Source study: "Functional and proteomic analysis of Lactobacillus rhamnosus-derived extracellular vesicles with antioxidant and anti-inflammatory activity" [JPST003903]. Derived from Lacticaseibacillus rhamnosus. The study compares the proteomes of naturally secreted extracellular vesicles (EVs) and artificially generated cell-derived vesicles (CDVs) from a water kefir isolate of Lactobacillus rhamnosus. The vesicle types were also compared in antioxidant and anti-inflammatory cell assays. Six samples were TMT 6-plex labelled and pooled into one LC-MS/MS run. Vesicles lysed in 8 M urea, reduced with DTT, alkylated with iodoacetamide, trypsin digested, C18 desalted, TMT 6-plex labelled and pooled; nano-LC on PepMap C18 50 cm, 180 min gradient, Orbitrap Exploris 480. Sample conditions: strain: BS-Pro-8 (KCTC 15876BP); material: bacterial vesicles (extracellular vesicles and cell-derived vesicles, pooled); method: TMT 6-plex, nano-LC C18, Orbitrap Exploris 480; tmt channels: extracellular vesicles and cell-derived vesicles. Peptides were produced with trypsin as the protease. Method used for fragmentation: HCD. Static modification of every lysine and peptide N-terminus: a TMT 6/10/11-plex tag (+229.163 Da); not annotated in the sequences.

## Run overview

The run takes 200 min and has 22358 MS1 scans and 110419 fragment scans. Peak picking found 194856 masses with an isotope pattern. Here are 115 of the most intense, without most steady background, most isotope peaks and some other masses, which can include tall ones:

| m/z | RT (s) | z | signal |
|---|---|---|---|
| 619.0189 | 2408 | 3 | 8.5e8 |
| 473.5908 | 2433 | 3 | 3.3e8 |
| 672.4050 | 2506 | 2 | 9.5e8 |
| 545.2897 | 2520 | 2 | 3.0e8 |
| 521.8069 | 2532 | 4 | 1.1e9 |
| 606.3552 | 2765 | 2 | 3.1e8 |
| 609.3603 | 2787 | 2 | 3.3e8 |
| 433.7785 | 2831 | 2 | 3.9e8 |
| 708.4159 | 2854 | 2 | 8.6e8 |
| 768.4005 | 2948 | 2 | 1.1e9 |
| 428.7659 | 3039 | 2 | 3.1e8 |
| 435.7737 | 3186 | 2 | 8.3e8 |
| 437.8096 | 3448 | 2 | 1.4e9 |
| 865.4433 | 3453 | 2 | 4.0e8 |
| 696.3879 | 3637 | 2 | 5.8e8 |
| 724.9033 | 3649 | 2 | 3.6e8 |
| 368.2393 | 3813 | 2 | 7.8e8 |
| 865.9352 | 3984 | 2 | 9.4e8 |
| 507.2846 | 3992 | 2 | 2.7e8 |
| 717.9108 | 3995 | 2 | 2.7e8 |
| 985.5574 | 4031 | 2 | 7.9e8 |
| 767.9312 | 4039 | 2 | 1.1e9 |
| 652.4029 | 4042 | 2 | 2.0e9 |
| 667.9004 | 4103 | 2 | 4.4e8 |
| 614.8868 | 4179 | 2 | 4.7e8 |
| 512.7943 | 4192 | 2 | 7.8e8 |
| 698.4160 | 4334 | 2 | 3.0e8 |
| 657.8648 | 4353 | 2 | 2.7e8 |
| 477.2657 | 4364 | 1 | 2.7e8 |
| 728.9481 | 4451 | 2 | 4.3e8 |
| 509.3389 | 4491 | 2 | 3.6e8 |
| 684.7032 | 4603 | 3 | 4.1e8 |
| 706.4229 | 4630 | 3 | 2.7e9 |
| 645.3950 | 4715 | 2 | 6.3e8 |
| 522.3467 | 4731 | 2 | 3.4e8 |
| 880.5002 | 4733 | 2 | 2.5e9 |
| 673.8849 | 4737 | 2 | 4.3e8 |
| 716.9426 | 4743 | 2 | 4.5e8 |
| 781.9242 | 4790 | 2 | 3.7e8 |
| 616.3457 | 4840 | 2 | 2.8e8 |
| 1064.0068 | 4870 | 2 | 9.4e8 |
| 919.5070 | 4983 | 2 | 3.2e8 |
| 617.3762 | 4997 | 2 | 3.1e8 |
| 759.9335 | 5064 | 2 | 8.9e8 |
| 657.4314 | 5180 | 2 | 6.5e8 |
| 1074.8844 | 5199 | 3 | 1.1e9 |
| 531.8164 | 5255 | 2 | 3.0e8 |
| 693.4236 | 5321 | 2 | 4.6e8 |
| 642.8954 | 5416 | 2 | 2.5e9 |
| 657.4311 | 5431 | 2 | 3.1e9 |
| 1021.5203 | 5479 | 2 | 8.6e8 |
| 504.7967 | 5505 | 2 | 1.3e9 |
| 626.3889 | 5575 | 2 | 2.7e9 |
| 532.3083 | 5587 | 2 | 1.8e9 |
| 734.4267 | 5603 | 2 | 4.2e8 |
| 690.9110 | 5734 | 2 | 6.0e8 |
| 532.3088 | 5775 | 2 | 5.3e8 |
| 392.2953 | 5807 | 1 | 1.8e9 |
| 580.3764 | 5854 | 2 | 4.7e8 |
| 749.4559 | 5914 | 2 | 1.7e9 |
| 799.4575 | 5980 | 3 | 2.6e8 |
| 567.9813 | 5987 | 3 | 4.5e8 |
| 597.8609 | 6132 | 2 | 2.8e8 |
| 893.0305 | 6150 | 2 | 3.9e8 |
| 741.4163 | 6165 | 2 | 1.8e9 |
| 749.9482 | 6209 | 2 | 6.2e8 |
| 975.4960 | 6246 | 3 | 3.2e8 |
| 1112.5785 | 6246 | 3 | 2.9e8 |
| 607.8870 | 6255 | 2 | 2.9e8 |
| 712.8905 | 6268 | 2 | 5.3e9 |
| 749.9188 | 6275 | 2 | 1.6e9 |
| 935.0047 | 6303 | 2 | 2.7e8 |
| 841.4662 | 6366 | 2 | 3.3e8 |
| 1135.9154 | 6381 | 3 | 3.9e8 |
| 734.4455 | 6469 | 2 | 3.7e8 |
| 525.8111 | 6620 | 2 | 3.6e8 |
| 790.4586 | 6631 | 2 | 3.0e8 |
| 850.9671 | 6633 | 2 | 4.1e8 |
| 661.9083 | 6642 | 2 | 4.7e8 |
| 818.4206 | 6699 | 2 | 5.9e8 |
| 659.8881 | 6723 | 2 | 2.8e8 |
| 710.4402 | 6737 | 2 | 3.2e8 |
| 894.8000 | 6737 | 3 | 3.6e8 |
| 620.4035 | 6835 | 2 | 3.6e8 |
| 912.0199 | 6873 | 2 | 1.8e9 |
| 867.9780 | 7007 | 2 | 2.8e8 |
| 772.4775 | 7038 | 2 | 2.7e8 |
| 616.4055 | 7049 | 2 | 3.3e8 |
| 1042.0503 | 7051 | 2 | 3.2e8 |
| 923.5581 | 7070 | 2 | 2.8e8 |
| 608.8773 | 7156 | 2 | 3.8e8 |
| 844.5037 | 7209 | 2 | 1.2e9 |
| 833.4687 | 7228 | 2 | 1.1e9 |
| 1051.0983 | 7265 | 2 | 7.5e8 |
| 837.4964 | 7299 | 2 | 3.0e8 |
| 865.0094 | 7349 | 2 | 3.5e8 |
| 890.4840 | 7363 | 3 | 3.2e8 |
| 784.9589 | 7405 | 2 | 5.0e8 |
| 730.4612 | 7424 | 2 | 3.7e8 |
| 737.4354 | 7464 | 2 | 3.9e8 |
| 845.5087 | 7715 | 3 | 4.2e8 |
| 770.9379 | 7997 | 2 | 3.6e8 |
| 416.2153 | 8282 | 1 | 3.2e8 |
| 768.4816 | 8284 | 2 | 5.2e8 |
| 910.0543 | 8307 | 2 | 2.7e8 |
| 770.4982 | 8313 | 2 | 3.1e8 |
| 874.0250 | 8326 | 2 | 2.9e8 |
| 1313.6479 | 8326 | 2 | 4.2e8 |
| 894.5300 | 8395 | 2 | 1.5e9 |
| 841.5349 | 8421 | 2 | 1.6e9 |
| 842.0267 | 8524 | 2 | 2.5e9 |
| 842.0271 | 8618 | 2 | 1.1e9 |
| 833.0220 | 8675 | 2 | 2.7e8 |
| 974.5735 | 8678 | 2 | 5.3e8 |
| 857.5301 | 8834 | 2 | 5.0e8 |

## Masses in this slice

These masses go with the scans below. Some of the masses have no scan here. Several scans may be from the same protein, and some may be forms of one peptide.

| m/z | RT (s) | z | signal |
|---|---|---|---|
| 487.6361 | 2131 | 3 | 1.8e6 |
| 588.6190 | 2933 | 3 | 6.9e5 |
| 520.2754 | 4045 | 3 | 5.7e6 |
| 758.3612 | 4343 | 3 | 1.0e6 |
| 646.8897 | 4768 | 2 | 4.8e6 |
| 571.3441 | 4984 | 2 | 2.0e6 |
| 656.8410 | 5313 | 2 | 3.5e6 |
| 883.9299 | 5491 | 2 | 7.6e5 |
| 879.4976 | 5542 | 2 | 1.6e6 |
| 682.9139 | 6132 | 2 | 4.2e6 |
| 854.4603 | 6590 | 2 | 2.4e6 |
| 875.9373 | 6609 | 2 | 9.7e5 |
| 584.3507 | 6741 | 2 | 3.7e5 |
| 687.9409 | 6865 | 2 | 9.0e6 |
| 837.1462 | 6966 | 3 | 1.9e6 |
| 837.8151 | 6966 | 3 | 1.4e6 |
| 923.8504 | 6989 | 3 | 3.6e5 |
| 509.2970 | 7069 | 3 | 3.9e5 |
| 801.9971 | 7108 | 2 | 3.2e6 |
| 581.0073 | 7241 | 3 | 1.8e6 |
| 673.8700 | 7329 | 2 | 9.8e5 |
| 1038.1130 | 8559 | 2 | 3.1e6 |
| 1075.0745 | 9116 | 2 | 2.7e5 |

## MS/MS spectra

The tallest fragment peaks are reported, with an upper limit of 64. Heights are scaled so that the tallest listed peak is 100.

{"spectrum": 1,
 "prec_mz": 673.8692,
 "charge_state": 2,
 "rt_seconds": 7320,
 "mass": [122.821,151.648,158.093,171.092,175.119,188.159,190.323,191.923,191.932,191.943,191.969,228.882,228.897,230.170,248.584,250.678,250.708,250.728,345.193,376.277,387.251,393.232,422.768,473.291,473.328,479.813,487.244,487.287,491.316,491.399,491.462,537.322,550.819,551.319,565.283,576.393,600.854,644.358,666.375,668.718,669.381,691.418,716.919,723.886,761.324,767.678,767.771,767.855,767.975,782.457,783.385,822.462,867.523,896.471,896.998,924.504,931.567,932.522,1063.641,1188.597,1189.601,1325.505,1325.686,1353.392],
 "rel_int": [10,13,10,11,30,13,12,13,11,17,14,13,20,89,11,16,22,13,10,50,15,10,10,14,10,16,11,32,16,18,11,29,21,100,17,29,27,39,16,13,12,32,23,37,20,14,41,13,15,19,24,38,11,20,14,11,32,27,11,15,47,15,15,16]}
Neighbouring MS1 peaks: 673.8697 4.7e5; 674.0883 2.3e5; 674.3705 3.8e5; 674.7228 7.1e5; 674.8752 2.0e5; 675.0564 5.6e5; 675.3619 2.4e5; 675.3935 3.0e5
Sequences that fit: {"YGDFAILYR": "90%"}
Protein: ATP-dependent DNA helicase (BWR10_04920, A0AAX0K2H8)
Peak identities: 175.119 = y1; 782.457 = y6; 393.232 = b1; 565.283 = b3; 783.385 = b5; 896.471 = b6; 158.093 = y1-NH3; 230.170 = cleaved tag

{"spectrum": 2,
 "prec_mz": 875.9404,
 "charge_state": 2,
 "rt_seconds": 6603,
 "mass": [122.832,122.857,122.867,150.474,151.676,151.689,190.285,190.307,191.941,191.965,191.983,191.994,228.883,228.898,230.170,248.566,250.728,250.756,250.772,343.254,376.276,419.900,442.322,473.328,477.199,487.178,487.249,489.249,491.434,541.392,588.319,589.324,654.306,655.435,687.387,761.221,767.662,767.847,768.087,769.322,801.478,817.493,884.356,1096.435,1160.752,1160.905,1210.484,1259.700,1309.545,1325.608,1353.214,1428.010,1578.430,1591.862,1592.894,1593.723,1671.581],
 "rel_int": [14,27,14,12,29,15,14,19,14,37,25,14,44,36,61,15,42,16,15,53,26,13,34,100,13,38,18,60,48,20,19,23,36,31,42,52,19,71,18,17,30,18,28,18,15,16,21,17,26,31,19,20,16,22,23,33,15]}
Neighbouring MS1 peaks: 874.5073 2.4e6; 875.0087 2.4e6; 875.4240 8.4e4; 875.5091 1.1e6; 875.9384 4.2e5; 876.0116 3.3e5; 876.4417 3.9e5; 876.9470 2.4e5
Sequences that fit: {"LVVNPDDDMSFNR": "99%"}
Protein: ATP-dependent DNA helicase (BWR10_04920, A0AAX0K2H8)
Peak identities: 654.306 = y5; 769.322 = y6; 884.356 = y7; 1096.435 = y9; 1210.484 = y10; 1309.545 = y11; 343.254 = b1; 442.322 = b2; 541.392 = b3; 655.435 = b4; 230.170 = cleaved tag

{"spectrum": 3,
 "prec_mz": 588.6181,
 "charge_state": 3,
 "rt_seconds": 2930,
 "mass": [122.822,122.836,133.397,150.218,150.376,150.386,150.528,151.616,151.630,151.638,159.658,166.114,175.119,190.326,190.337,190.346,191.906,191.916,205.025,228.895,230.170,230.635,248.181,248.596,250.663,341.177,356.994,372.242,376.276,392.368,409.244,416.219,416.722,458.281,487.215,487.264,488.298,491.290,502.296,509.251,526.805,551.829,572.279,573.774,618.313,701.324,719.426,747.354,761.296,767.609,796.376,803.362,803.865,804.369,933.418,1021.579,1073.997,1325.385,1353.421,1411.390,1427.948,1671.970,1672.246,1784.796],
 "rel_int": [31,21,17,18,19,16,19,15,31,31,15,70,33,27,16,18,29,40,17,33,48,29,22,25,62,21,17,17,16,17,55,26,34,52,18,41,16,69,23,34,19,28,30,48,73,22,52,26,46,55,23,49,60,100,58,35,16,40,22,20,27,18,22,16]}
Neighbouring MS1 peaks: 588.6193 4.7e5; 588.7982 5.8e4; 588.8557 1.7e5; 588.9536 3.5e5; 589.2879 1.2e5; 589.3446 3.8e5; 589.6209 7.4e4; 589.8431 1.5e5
Sequences that fit: {"AAMDEGELEEERR": "99%"}
Protein: ATP-dependent DNA helicase (BWR10_04920, A0AAX0K2H8)
Peak identities: 175.119 = y1; 166.114 = y2++; 230.635 = y3++; 416.219 = y6++; 509.251 = y8++; 573.774 = y9++; 372.242 = b2; 618.313 = b4; 747.354 = b5; 804.369 = b6; 933.418 = b7; 572.279 = y4-NH3; 701.324 = y5-NH3; 230.170 = cleaved tag

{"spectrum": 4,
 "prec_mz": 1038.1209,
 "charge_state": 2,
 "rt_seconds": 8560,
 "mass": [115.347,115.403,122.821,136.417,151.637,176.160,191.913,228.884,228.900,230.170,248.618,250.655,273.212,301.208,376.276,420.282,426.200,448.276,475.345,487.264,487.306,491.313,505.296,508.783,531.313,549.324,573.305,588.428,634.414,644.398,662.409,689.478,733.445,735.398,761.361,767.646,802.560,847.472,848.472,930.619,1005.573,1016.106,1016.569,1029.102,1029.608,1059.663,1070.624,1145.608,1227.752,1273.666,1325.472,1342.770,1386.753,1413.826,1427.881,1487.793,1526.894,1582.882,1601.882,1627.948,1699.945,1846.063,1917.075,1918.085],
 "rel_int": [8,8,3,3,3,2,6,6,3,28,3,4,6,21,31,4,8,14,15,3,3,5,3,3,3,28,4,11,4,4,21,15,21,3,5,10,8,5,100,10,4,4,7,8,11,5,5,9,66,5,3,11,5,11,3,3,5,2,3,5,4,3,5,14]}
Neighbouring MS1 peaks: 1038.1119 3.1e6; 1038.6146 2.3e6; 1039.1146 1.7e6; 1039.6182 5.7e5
Sequences that fit: {"AFTIADPAEQLTLVK": "90%"}
Protein: ATP-dependent DNA helicase (BWR10_04920, A0AAX0K2H8)
Peak identities: 376.276 = y1; 475.345 = y2; 588.428 = y3; 689.478 = y4; 802.560 = y5; 930.619 = y6; 1059.663 = y7; 1227.752 = y9; 1342.770 = y10; 1413.826 = y11; 1526.894 = y12; 1627.948 = y13; 301.208 = b1; 448.276 = b2; 549.324 = b3; 662.409 = b4; 733.445 = b5; 848.472 = b6; 1016.569 = b8; 1145.608 = b9; 1273.666 = b10; 1386.753 = b11; 1487.793 = b12; 1699.945 = b14; 531.313 = b3-H2O; 644.398 = b4-H2O; 1582.882 = b13-H2O; 273.212 = a1; 420.282 = a2; 634.414 = a4; 1029.102 = precursor-H2O++; 1029.608 = precursor-NH3++; 426.200 = int PAEQ; 230.170 = cleaved tag

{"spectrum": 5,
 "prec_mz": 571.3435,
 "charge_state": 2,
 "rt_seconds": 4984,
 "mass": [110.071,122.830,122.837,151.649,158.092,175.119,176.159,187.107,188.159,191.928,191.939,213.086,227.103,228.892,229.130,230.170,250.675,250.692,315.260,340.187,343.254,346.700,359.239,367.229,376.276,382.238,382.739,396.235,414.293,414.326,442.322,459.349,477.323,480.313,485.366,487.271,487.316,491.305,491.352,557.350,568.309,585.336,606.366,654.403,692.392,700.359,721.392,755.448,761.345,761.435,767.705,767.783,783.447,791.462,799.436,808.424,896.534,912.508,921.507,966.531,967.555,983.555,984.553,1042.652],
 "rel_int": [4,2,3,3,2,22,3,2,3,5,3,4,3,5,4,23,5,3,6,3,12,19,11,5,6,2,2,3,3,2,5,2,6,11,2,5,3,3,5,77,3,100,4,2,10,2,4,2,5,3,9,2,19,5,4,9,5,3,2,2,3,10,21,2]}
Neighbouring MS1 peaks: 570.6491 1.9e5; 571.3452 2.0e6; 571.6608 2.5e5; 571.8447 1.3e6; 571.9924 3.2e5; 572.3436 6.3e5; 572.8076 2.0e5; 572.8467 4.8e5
Sequences that fit: {"LVDPEIAR": "99%"}
Protein: ATP-dependent DNA helicase (BWR10_04920, A0AAX0K2H8)
Peak identities: 175.119 = y1; 359.239 = y3; 585.336 = y5; 700.359 = y6; 799.436 = y7; 343.254 = b1; 442.322 = b2; 557.350 = b3; 654.403 = b4; 783.447 = b5; 896.534 = b6; 967.555 = b7; 158.092 = y1-NH3; 229.130 = y2-NH3; 568.309 = y5-NH3; 315.260 = a1; 414.326 = a2; 755.448 = a5; 213.086 = int DP; 227.103 = int PE; 340.187 = int PEI; 230.170 = cleaved tag
Probably co-isolated: HLPDVISDETK/3 at m/z 571.33, with 376.276 = y1; 477.323 = y2; 480.313 = b2; 606.366 = y3; 692.392 = b4; 721.392 = y4; 791.462 = b5; 808.424 = y5; 921.507 = y6

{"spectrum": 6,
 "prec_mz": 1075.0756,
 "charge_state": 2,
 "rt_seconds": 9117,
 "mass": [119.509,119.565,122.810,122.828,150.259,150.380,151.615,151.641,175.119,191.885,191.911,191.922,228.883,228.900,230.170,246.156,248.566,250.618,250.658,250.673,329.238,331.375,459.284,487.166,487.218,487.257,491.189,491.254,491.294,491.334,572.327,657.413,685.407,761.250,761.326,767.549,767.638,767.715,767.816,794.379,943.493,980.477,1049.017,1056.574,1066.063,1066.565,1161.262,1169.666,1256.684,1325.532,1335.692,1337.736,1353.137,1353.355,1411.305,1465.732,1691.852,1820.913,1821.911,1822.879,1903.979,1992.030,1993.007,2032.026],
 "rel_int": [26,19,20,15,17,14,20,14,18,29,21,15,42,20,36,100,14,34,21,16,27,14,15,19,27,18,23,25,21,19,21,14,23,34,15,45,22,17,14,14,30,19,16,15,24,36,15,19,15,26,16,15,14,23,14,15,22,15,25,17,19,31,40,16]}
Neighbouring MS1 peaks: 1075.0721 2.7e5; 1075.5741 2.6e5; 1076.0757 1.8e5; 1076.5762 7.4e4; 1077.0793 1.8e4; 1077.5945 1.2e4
Sequences that fit: {"VENLEELLSVTQGFDAR": "99%"}
Protein: ATP-dependent DNA helicase (BWR10_04920, A0AAX0K2H8)
Peak identities: 175.119 = y1; 246.156 = y2; 794.379 = y7; 980.477 = y9; 1335.692 = y12; 1691.852 = y15; 1820.913 = y16; 329.238 = b1; 572.327 = b3; 685.407 = b4; 943.493 = b6; 1056.574 = b7; 1169.666 = b8; 1256.684 = b9; 1903.979 = b15; 1337.736 = b10-H2O; 657.413 = a4; 1066.063 = precursor-H2O++; 1066.565 = precursor-NH3++; 230.170 = cleaved tag; 1821.911 = y16 iso1

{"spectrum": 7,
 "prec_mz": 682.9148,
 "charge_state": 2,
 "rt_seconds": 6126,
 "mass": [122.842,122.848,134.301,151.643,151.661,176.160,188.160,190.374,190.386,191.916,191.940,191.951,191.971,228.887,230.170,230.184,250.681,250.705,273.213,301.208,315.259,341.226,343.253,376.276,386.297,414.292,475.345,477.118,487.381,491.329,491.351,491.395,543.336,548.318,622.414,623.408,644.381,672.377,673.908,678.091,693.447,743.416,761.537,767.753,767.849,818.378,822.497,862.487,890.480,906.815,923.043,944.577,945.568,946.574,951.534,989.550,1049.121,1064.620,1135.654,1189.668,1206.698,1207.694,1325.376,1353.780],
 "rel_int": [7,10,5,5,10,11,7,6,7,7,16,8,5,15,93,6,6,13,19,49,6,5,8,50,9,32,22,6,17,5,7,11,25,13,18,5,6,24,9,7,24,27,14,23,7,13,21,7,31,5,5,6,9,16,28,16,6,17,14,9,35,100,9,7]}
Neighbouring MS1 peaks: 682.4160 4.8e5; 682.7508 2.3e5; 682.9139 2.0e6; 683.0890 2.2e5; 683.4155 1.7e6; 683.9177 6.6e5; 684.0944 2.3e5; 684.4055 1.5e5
Sequences that fit: {"AIEEAFVK": "99%"}
Protein: ATP-dependent DNA helicase (BWR10_04920, A0AAX0K2H8)
Peak identities: 376.276 = y1; 475.345 = y2; 622.414 = y3; 693.447 = y4; 822.497 = y5; 951.534 = y6; 1064.620 = y7; 301.208 = b1; 414.292 = b2; 543.336 = b3; 672.377 = b4; 743.416 = b5; 890.480 = b6; 989.550 = b7; 273.213 = a1; 386.297 = a2; 644.381 = a4; 862.487 = a6; 673.908 = precursor-H2O++; 230.170 = cleaved tag

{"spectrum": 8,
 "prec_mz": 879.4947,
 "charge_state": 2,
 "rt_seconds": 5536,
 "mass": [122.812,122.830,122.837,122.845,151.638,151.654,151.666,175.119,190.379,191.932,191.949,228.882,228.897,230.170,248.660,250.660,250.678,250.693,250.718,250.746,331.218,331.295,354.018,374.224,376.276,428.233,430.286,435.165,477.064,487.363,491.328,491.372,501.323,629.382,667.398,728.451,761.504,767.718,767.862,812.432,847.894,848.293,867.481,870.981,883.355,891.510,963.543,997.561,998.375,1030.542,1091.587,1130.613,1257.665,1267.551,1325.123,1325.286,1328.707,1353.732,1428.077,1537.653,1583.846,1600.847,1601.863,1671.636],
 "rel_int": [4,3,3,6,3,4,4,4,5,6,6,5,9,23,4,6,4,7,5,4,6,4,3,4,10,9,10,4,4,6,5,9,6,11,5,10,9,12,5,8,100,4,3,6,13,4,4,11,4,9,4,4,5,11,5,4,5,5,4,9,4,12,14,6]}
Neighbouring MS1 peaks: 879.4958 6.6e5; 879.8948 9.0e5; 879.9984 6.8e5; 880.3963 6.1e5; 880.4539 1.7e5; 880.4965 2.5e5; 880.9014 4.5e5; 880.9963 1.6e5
Sequences that fit: {"TVAQVYAEYQK": "99%"}
Protein: ATP-dependent DNA helicase (BWR10_04920, A0AAX0K2H8)
Peak identities: 376.276 = y1; 667.398 = y3; 867.481 = y5; 1030.542 = y6; 1257.665 = y8; 1328.707 = y9; 331.218 = b1; 430.286 = b2; 501.323 = b3; 629.382 = b4; 728.451 = b5; 891.510 = b6; 1091.587 = b8; 870.981 = precursor-NH3++; 230.170 = cleaved tag

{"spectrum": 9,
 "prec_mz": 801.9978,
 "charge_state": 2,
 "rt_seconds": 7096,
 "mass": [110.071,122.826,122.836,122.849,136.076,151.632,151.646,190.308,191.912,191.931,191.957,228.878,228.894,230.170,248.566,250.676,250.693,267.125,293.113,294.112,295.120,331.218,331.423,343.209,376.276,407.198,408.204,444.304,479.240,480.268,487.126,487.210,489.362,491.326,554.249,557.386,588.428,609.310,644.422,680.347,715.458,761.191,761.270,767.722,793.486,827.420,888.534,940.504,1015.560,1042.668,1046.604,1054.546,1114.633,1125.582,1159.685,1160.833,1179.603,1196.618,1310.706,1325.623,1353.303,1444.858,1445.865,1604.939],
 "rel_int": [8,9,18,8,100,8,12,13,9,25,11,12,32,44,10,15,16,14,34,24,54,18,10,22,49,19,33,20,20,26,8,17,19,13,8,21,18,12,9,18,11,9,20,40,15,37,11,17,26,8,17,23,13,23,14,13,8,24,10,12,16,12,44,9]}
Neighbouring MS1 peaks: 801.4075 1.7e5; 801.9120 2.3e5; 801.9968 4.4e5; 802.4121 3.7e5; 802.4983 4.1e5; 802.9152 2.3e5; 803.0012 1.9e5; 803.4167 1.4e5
Sequences that fit: {"TILSAANDVIK": "99%"}
Protein: ATP-dependent DNA helicase (BWR10_04920, A0AAX0K2H8)
Peak identities: 376.276 = y1; 489.362 = y2; 588.428 = y3; 888.534 = y6; 1046.604 = y8; 1159.685 = y9; 331.218 = b1; 444.304 = b2; 557.386 = b3; 644.422 = b4; 715.458 = b5; 1015.560 = b8; 1114.633 = b9; 793.486 = precursor-NH3++; 230.170 = cleaved tag

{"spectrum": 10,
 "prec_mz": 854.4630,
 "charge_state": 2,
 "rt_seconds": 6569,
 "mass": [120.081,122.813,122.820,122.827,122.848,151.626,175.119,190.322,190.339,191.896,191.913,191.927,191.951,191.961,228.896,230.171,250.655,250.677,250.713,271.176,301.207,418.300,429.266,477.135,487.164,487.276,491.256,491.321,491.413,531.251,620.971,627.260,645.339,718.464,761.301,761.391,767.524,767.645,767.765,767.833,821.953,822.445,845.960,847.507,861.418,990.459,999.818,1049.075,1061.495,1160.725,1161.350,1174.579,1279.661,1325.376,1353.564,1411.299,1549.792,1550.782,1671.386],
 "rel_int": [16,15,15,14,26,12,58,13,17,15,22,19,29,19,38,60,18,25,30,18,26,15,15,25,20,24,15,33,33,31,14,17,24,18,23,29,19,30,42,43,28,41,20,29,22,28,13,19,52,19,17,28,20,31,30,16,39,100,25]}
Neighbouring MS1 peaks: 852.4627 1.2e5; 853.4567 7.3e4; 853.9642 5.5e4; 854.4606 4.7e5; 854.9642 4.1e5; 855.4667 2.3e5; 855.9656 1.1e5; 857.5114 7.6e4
Sequences that fit: {"AQSETDEAIFVIR": "99%"}
Protein: ATP-dependent DNA helicase (BWR10_04920, A0AAX0K2H8)
Peak identities: 175.119 = y1; 718.464 = y6; 847.507 = y7; 1279.661 = y11; 301.207 = b1; 429.266 = b2; 645.339 = b4; 861.418 = b6; 990.459 = b7; 1061.495 = b8; 1174.579 = b9; 271.176 = y2-NH3; 845.960 = precursor-NH3++; 120.081 = imm(F); 230.171 = cleaved tag

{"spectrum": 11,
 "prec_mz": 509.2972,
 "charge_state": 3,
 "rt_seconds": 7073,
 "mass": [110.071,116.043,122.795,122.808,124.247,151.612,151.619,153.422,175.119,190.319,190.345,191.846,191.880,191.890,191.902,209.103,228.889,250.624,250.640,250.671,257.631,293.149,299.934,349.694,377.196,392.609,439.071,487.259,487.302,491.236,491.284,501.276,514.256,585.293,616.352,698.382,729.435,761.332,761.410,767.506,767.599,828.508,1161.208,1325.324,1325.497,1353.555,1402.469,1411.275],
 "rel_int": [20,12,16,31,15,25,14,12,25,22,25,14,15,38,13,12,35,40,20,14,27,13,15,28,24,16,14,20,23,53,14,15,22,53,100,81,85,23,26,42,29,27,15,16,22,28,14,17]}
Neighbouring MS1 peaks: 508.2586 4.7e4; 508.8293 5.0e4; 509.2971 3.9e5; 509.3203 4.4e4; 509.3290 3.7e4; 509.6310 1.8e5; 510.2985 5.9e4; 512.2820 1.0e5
Sequences that fit: {"SVAELVLAHAMR": "99%"}
Protein: 2-hydroxyacid dehydrogenase (D6QT79)
Peak identities: 175.119 = y1; 377.196 = y3; 514.256 = y4; 257.631 = y4++; 585.293 = y5; 293.149 = y5++; 698.382 = y6; 349.694 = y6++; 487.302 = b3; 616.352 = b4; 729.435 = b5; 828.508 = b6; 209.103 = int AH; 110.071 = imm(H)

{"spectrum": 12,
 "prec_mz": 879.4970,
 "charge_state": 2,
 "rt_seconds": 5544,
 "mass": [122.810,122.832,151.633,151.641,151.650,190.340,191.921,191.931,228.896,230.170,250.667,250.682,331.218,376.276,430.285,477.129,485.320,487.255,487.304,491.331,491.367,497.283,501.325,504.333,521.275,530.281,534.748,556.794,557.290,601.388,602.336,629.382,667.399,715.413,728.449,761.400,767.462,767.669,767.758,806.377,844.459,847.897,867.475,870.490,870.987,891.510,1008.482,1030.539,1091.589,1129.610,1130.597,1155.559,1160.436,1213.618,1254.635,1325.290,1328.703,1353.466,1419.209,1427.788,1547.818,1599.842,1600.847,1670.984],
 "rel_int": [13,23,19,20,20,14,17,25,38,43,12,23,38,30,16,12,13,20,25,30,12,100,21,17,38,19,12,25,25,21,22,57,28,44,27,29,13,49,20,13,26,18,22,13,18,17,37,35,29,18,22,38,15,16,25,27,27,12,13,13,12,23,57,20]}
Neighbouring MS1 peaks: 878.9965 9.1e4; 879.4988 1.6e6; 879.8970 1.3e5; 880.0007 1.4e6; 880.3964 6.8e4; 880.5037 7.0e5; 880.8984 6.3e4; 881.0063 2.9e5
Same precursor as scan 8 and at about the same time. The peaks in common include that scan's b5, b6, b8, y1, y3, y5, y6 and y9.
Sequences that fit: {"TVAQVYAEYQK": "99%"}
Protein: ATP-dependent DNA helicase (BWR10_04920, A0AAX0K2H8)
Peak identities: 376.276 = y1; 504.333 = y2; 667.399 = y3; 867.475 = y5; 1030.539 = y6; 1129.610 = y7; 1328.703 = y9; 1427.788 = y10; 331.218 = b1; 430.285 = b2; 501.325 = b3; 629.382 = b4; 728.449 = b5; 891.510 = b6; 1091.589 = b8; 487.304 = y2-NH3; 556.794 = y7-NH3++; 601.388 = a4; 870.490 = precursor-H2O++; 870.987 = precursor-NH3++; 230.170 = cleaved tag

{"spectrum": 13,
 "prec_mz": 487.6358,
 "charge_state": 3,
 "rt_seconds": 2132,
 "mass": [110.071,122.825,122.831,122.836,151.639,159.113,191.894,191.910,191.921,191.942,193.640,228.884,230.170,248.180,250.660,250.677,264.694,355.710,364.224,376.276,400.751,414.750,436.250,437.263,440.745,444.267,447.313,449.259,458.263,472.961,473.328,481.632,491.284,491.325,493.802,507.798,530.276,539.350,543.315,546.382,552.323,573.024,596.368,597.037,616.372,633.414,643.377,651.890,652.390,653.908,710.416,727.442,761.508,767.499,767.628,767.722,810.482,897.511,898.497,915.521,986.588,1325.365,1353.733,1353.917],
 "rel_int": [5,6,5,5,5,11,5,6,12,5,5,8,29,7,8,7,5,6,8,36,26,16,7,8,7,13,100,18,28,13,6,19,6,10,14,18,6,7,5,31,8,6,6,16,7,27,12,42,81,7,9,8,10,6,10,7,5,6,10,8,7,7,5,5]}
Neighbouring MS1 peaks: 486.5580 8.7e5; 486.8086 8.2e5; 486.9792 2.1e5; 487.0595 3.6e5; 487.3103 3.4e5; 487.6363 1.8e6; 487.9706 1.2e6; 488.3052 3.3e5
Sequences that fit: {"RGIGNTSVAK": "99%"}
Protein: ATP-dependent DNA helicase (BWR10_04920, A0AAX0K2H8)
Peak identities: 376.276 = y1; 447.313 = y2; 546.382 = y3; 633.414 = y4; 193.640 = b1++; 727.442 = b5; 364.224 = b5++; 414.750 = b6++; 915.521 = b7; 458.263 = b7++; 507.798 = b8++; 543.315 = b9++; 539.350 = b3-NH3; 596.368 = b4-NH3; 710.416 = b5-NH3; 355.710 = b5-NH3++; 810.482 = b6-H2O; 897.511 = b7-H2O; 898.497 = b7-NH3; 449.259 = b7-H2O++; 481.632 = precursor-H2O+++; 230.170 = cleaved tag

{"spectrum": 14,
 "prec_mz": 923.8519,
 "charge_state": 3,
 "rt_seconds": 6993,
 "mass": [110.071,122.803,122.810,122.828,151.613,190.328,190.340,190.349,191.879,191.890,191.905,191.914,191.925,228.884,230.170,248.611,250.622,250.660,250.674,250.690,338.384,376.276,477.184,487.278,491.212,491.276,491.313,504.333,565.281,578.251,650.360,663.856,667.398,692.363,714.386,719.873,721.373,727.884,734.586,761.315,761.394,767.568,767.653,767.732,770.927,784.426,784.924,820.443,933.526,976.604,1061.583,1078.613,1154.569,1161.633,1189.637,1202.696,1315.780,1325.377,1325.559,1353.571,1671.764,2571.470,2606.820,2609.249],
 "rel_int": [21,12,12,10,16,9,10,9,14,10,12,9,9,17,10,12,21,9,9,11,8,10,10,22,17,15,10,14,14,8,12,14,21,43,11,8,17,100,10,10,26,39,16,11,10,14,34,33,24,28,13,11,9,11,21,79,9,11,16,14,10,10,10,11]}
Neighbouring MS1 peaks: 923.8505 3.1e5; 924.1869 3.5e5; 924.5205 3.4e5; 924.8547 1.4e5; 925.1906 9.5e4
Sequences that fit: {"GYDGVVIQQHGAIPEPLVYQK": "99%"}
Protein: 2-hydroxyacid dehydrogenase (D6QT79)
Peak identities: 376.276 = y1; 504.333 = y2; 667.398 = y3; 976.604 = y6; 1202.696 = y8; 1315.780 = y9; 565.281 = b3; 721.373 = b5; 820.443 = b6; 933.526 = b7; 1061.583 = b8; 1189.637 = b9; 663.856 = b10++; 692.363 = b11++; 727.884 = b12++; 784.426 = b13++; 110.071 = imm(H); 230.170 = cleaved tag

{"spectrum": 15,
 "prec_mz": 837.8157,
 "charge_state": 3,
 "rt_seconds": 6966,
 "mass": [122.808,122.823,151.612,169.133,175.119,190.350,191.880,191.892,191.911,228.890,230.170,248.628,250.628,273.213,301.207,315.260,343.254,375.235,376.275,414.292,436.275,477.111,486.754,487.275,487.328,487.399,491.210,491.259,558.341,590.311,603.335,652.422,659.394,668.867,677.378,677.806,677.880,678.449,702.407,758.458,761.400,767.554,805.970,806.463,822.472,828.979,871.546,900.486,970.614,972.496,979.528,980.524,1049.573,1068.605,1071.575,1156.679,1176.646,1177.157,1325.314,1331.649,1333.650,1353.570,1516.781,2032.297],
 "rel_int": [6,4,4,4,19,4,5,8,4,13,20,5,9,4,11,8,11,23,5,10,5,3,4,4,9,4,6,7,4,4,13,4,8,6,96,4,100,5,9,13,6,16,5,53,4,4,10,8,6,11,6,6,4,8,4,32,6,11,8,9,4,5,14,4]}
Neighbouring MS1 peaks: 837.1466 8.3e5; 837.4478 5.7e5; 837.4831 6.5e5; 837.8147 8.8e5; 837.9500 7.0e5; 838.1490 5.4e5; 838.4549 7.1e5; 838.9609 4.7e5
Sequences that fit: {"ALGSTVIVADPVTRPELADTVR at M+2": "99%"}
Protein: 2-hydroxyacid dehydrogenase (D6QT79)
Peak identities: 175.119 = y1; 375.235 = y3; 900.486 = y8; 677.378 = y12++; 301.207 = b1; 414.292 = b2; 558.341 = b4; 659.394 = b5; 758.458 = b6; 871.546 = b7; 970.614 = b8; 1156.679 = b10; 668.867 = y12-NH3++; 761.400 = y14-H2O++; 273.213 = a1; 230.170 = cleaved tag; 677.880 = y12++ iso1

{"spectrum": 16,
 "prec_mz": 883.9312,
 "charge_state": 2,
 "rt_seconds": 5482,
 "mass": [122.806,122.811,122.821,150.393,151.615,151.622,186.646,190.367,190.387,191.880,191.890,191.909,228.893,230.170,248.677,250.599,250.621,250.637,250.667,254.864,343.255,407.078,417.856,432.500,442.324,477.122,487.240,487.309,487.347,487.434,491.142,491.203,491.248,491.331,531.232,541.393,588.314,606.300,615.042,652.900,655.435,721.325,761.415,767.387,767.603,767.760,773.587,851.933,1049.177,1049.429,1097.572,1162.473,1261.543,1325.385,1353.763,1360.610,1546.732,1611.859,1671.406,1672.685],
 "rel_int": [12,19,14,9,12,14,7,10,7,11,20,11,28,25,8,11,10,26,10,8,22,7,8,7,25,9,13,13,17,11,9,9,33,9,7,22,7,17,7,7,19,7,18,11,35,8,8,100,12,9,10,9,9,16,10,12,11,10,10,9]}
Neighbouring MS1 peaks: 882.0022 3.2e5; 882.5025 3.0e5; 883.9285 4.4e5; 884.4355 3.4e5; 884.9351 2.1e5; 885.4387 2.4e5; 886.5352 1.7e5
Against scan 2, this peptide measures about 15.98 Da heavier. Shared peaks include scan 2's b1, b2, b3 and b4.
Sequences that fit: {"LVVNPDDDM(ox)SFNR": "90%"}
Protein: ATP-dependent DNA helicase (BWR10_04920, A0AAX0K2H8)
Peak identities: 343.255 = b1; 442.324 = b2; 541.393 = b3; 655.435 = b4; 1097.572 = b8; 606.300 = y5-CH4SO; 721.325 = y6-CH4SO; 1162.473 = y10-CH4SO; 1261.543 = y11-CH4SO; 1360.610 = y12-CH4SO; 851.933 = precursor-CH4SO++; 230.170 = cleaved tag

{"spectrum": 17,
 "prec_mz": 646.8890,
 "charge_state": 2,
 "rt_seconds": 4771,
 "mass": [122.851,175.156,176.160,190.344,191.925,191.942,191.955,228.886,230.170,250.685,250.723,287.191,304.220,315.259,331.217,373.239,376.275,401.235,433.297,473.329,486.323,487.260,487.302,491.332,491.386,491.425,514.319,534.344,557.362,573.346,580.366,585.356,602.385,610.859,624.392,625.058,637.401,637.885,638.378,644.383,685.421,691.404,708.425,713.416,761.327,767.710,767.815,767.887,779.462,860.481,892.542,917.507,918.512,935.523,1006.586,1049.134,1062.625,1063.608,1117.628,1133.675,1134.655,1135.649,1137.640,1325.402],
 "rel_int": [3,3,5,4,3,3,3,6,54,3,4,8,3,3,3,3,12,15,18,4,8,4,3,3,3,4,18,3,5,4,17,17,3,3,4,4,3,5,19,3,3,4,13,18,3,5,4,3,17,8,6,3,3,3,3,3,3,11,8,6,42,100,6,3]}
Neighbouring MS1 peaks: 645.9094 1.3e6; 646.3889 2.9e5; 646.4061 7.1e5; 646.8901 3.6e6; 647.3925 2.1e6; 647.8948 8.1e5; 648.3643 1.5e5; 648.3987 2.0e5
Sequences that fit: {"GNLAQFGK": "99%"}
Protein: a variant or close relative of ATP-dependent DNA helicase (BWR10_04920, A0AAX0K2H8)
Peak identities: 376.275 = y1; 433.297 = y2; 580.366 = y3; 708.425 = y4; 779.462 = y5; 892.542 = y6; 1006.586 = y7; 287.191 = b1; 401.235 = b2; 514.319 = b3; 585.356 = b4; 713.416 = b5; 860.481 = b6; 917.507 = b7; 691.404 = y4-NH3; 373.239 = a2; 486.323 = a3; 557.362 = a4; 685.421 = a5; 637.885 = precursor-H2O++; 638.378 = precursor-NH3++; 230.170 = cleaved tag

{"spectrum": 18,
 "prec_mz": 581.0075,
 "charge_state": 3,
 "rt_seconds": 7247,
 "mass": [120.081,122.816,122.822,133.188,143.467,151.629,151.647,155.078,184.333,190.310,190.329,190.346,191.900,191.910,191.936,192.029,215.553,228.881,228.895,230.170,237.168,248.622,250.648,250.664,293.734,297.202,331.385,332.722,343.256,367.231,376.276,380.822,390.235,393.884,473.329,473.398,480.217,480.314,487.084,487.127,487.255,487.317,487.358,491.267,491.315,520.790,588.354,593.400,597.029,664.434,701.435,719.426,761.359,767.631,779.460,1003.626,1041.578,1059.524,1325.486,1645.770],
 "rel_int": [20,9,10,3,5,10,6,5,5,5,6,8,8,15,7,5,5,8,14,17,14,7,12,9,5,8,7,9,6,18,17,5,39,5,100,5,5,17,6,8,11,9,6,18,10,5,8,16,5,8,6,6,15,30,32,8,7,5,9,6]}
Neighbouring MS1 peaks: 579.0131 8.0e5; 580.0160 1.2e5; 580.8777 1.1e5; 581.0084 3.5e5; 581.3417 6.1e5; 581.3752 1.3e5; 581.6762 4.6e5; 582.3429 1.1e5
Sequences that fit: {"HILADFNLDPK": "99%"}
Protein: ATP-dependent DNA helicase (BWR10_04920, A0AAX0K2H8)
Peak identities: 376.276 = y1; 473.329 = y2; 237.168 = y2++; 588.354 = y3; 701.435 = y4; 367.231 = b1; 480.314 = b2; 593.400 = b3; 297.202 = b3++; 664.434 = b4; 332.722 = b4++; 779.460 = b5; 390.235 = b5++; 520.790 = b7++; 120.081 = imm(F); 230.170 = cleaved tag

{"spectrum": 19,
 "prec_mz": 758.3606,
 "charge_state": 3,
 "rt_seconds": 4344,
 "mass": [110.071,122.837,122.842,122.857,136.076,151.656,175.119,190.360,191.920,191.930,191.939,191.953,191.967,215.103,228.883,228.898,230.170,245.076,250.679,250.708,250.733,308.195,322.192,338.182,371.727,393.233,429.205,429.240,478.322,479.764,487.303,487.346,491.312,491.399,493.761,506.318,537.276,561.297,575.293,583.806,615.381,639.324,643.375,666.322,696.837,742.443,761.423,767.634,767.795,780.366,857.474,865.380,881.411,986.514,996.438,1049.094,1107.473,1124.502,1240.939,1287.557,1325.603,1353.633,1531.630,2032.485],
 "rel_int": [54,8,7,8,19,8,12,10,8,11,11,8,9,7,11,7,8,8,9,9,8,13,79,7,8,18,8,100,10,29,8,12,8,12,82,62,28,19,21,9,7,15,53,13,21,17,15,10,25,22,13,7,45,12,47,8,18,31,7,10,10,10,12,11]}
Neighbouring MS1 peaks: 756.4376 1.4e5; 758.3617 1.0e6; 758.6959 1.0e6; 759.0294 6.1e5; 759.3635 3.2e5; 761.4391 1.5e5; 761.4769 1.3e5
Sequences that fit: {"YIHVDEYQDTNEAQYR": "99%"}
Protein: ATP-dependent DNA helicase (BWR10_04920, A0AAX0K2H8)
Peak identities: 175.119 = y1; 338.182 = y2; 537.276 = y4; 666.322 = y5; 780.366 = y6; 881.411 = y7; 996.438 = y8; 1124.502 = y9; 1287.557 = y10; 1531.630 = y12; 393.233 = b1; 506.318 = b2; 643.375 = b3; 322.192 = b3++; 742.443 = b4; 371.727 = b4++; 857.474 = b5; 429.240 = b5++; 986.514 = b6; 493.761 = b6++; 575.293 = b7++; 639.324 = b8++; 696.837 = b9++; 1107.473 = y9-NH3; 478.322 = a2; 615.381 = a3; 215.103 = int VD; 245.076 = int DE; 110.071 = imm(H); 136.076 = imm(Y); 230.170 = cleaved tag

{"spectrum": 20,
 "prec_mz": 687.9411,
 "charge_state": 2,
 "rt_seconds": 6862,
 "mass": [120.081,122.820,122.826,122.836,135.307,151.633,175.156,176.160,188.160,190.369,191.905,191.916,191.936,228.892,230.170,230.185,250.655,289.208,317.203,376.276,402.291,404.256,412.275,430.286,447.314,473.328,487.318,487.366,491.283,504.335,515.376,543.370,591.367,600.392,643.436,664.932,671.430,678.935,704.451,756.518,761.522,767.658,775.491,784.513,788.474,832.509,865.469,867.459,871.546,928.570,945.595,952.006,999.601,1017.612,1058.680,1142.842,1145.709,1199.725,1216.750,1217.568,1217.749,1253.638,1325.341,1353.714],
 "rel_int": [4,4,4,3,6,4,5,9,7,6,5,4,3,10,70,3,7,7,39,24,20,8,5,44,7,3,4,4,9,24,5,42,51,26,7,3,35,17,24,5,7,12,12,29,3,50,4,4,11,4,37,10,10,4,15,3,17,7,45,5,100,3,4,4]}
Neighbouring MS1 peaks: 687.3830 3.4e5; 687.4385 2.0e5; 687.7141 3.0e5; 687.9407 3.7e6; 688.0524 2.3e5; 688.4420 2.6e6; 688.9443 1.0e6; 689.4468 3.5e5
Sequences that fit: {"SILGAISGAK": "99%"}
Protein: ATP-dependent DNA helicase (BWR10_04920, A0AAX0K2H8)
Peak identities: 376.276 = y1; 447.314 = y2; 504.335 = y3; 591.367 = y4; 704.451 = y5; 775.491 = y6; 832.509 = y7; 945.595 = y8; 1058.680 = y9; 317.203 = b1; 430.286 = b2; 543.370 = b3; 600.392 = b4; 671.430 = b5; 784.513 = b6; 871.546 = b7; 928.570 = b8; 999.601 = b9; 412.275 = b2-H2O; 289.208 = a1; 402.291 = a2; 515.376 = a3; 643.436 = a5; 756.518 = a6; 678.935 = precursor-H2O++; 230.170 = cleaved tag

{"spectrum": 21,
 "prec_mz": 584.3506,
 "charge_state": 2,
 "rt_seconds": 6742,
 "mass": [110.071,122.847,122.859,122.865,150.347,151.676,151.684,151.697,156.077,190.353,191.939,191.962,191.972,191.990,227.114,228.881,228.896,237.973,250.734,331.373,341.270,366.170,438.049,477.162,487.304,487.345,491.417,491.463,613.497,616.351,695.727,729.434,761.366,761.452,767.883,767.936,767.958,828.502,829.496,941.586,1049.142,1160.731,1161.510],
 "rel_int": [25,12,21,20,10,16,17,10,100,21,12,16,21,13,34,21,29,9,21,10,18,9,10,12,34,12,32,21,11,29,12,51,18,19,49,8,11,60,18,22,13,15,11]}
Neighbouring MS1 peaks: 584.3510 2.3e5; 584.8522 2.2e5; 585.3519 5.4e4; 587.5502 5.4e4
Relative to scan 11, this peptide measures about 358.18 Da lighter. The peaks in common include scan 11's b3, b4, b5 and b6. Moved by the same mass: scan 11's y4 to 156.077 (y1 here), y5 to 227.114 (y2 here).
Sequences that fit: {"SVAELVLAH": "99%"}
Protein: 2-hydroxyacid dehydrogenase (D6QT79)
Peak identities: 156.077 = y1; 227.114 = y2; 487.304 = b3; 616.351 = b4; 729.434 = b5; 828.502 = b6; 941.586 = b7; 110.071 = imm(H)

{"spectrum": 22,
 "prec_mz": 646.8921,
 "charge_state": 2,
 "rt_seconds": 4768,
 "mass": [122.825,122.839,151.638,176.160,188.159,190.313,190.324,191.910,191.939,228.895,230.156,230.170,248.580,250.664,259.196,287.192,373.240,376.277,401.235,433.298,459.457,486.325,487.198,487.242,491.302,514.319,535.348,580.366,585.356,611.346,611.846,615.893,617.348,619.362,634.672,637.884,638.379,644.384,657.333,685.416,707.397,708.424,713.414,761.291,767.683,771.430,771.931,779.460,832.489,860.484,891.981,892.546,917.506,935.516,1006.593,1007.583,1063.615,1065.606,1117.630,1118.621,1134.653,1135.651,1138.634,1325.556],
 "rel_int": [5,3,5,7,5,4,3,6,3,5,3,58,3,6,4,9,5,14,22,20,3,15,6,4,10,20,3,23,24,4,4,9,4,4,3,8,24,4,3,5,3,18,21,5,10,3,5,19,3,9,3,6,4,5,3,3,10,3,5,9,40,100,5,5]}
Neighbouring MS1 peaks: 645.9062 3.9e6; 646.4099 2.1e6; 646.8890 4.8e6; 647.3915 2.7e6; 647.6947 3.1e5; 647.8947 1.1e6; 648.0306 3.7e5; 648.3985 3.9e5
Same precursor as scan 17 and at about the same time. Shared peaks include that scan's b7, y1, y2, y3, y4, y5, y6 and y7.
Sequences that fit: {"GNLAQFGK": "99%"}
Protein: a variant or close relative of ATP-dependent DNA helicase (BWR10_04920, A0AAX0K2H8)
Peak identities: 376.277 = y1; 433.298 = y2; 580.366 = y3; 708.424 = y4; 779.460 = y5; 892.546 = y6; 1006.593 = y7; 287.192 = b1; 401.235 = b2; 514.319 = b3; 585.356 = b4; 713.414 = b5; 860.484 = b6; 917.506 = b7; 259.196 = a1; 373.240 = a2; 486.325 = a3; 685.416 = a5; 832.489 = a6; 637.884 = precursor-H2O++; 638.379 = precursor-NH3++; 230.170 = cleaved tag

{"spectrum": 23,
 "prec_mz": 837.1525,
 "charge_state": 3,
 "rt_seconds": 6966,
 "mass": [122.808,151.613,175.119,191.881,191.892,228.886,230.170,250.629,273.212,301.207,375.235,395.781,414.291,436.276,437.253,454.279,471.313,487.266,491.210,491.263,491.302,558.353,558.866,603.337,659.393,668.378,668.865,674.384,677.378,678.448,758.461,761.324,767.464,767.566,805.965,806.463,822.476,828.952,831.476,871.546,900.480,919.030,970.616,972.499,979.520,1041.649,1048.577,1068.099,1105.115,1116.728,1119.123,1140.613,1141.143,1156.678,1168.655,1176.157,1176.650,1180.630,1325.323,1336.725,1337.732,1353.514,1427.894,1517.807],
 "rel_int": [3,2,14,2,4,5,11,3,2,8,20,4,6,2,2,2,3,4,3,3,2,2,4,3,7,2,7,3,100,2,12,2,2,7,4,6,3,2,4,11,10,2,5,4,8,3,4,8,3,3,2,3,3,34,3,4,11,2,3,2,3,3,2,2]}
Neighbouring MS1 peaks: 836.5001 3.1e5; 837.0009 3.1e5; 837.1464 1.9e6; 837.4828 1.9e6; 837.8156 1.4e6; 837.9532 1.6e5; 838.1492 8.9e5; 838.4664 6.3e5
Sequences that fit: {"ALGSTVIVADPVTRPELADTVR": "90%"}
Protein: 2-hydroxyacid dehydrogenase (D6QT79)
Peak identities: 175.119 = y1; 375.235 = y3; 674.384 = y6; 900.480 = y8; 677.378 = y12++; 1048.577 = y20++; 1105.115 = y21++; 301.207 = b1; 414.291 = b2; 471.313 = b3; 659.393 = b5; 758.461 = b6; 871.546 = b7; 970.616 = b8; 1041.649 = b9; 1156.678 = b10; 1068.099 = b19++; 1336.725 = y12-NH3; 668.378 = y12-H2O++; 668.865 = y12-NH3++; 273.212 = a1; 831.476 = precursor-NH3+++; 454.279 = int PVTR; 230.170 = cleaved tag; 1337.732 = y12-NH3 iso1

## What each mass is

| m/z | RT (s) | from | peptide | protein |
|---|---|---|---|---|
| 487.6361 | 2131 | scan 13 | RGIGNTSVAK | ATP-dependent DNA helicase (A0AAX0K2H8) |
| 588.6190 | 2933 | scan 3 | AAMDEGELEEERR | ATP-dependent DNA helicase (A0AAX0K2H8) |
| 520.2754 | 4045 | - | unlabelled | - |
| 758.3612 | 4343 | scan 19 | YIHVDEYQDTNEAQYR | ATP-dependent DNA helicase (A0AAX0K2H8) |
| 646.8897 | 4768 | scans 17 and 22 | GNLAQFGK | a variant or close relative of ATP-dependent DNA helicase (A0AAX0K2H8) |
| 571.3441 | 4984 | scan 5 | LVDPEIAR | ATP-dependent DNA helicase (A0AAX0K2H8) |
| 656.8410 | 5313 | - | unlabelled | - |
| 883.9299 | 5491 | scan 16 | LVVNPDDDM(ox)SFNR | ATP-dependent DNA helicase (A0AAX0K2H8) |
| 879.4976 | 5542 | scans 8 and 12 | TVAQVYAEYQK | ATP-dependent DNA helicase (A0AAX0K2H8) |
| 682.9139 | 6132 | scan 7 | AIEEAFVK | ATP-dependent DNA helicase (A0AAX0K2H8) |
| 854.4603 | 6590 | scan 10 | AQSETDEAIFVIR | ATP-dependent DNA helicase (A0AAX0K2H8) |
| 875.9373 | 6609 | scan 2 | LVVNPDDDMSFNR | ATP-dependent DNA helicase (A0AAX0K2H8) |
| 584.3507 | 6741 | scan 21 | SVAELVLAH | 2-hydroxyacid dehydrogenase (D6QT79) |
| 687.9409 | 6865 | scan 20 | SILGAISGAK | ATP-dependent DNA helicase (A0AAX0K2H8) |
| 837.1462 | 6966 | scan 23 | ALGSTVIVADPVTRPELADTVR | 2-hydroxyacid dehydrogenase (D6QT79) |
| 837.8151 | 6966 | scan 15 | ALGSTVIVADPVTRPELADTVR at M+2 | 2-hydroxyacid dehydrogenase (D6QT79) |
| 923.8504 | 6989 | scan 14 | GYDGVVIQQHGAIPEPLVYQK | 2-hydroxyacid dehydrogenase (D6QT79) |
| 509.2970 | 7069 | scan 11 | SVAELVLAHAMR | 2-hydroxyacid dehydrogenase (D6QT79) |
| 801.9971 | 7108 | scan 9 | TILSAANDVIK | ATP-dependent DNA helicase (A0AAX0K2H8) |
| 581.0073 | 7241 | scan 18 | HILADFNLDPK | ATP-dependent DNA helicase (A0AAX0K2H8) |
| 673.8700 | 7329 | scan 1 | YGDFAILYR | ATP-dependent DNA helicase (A0AAX0K2H8) |
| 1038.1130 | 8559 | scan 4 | AFTIADPAEQLTLVK | ATP-dependent DNA helicase (A0AAX0K2H8) |
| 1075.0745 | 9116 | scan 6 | VENLEELLSVTQGFDAR | ATP-dependent DNA helicase (A0AAX0K2H8) |

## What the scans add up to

- Scans 1, 2, 3, 4, 5, 6, 7, 8, 9, 10, 12, 13, 16, 17, 18, 19, 20 and 22: 15 peptides of ATP-dependent DNA helicase (BWR10_04920, A0AAX0K2H8) or of its close relatives.
- Scans 11, 14, 15, 21 and 23: 4 peptides of 2-hydroxyacid dehydrogenase (D6QT79). These scans cover residues 47-67, 108-119 and 169-190 of its 332 residues.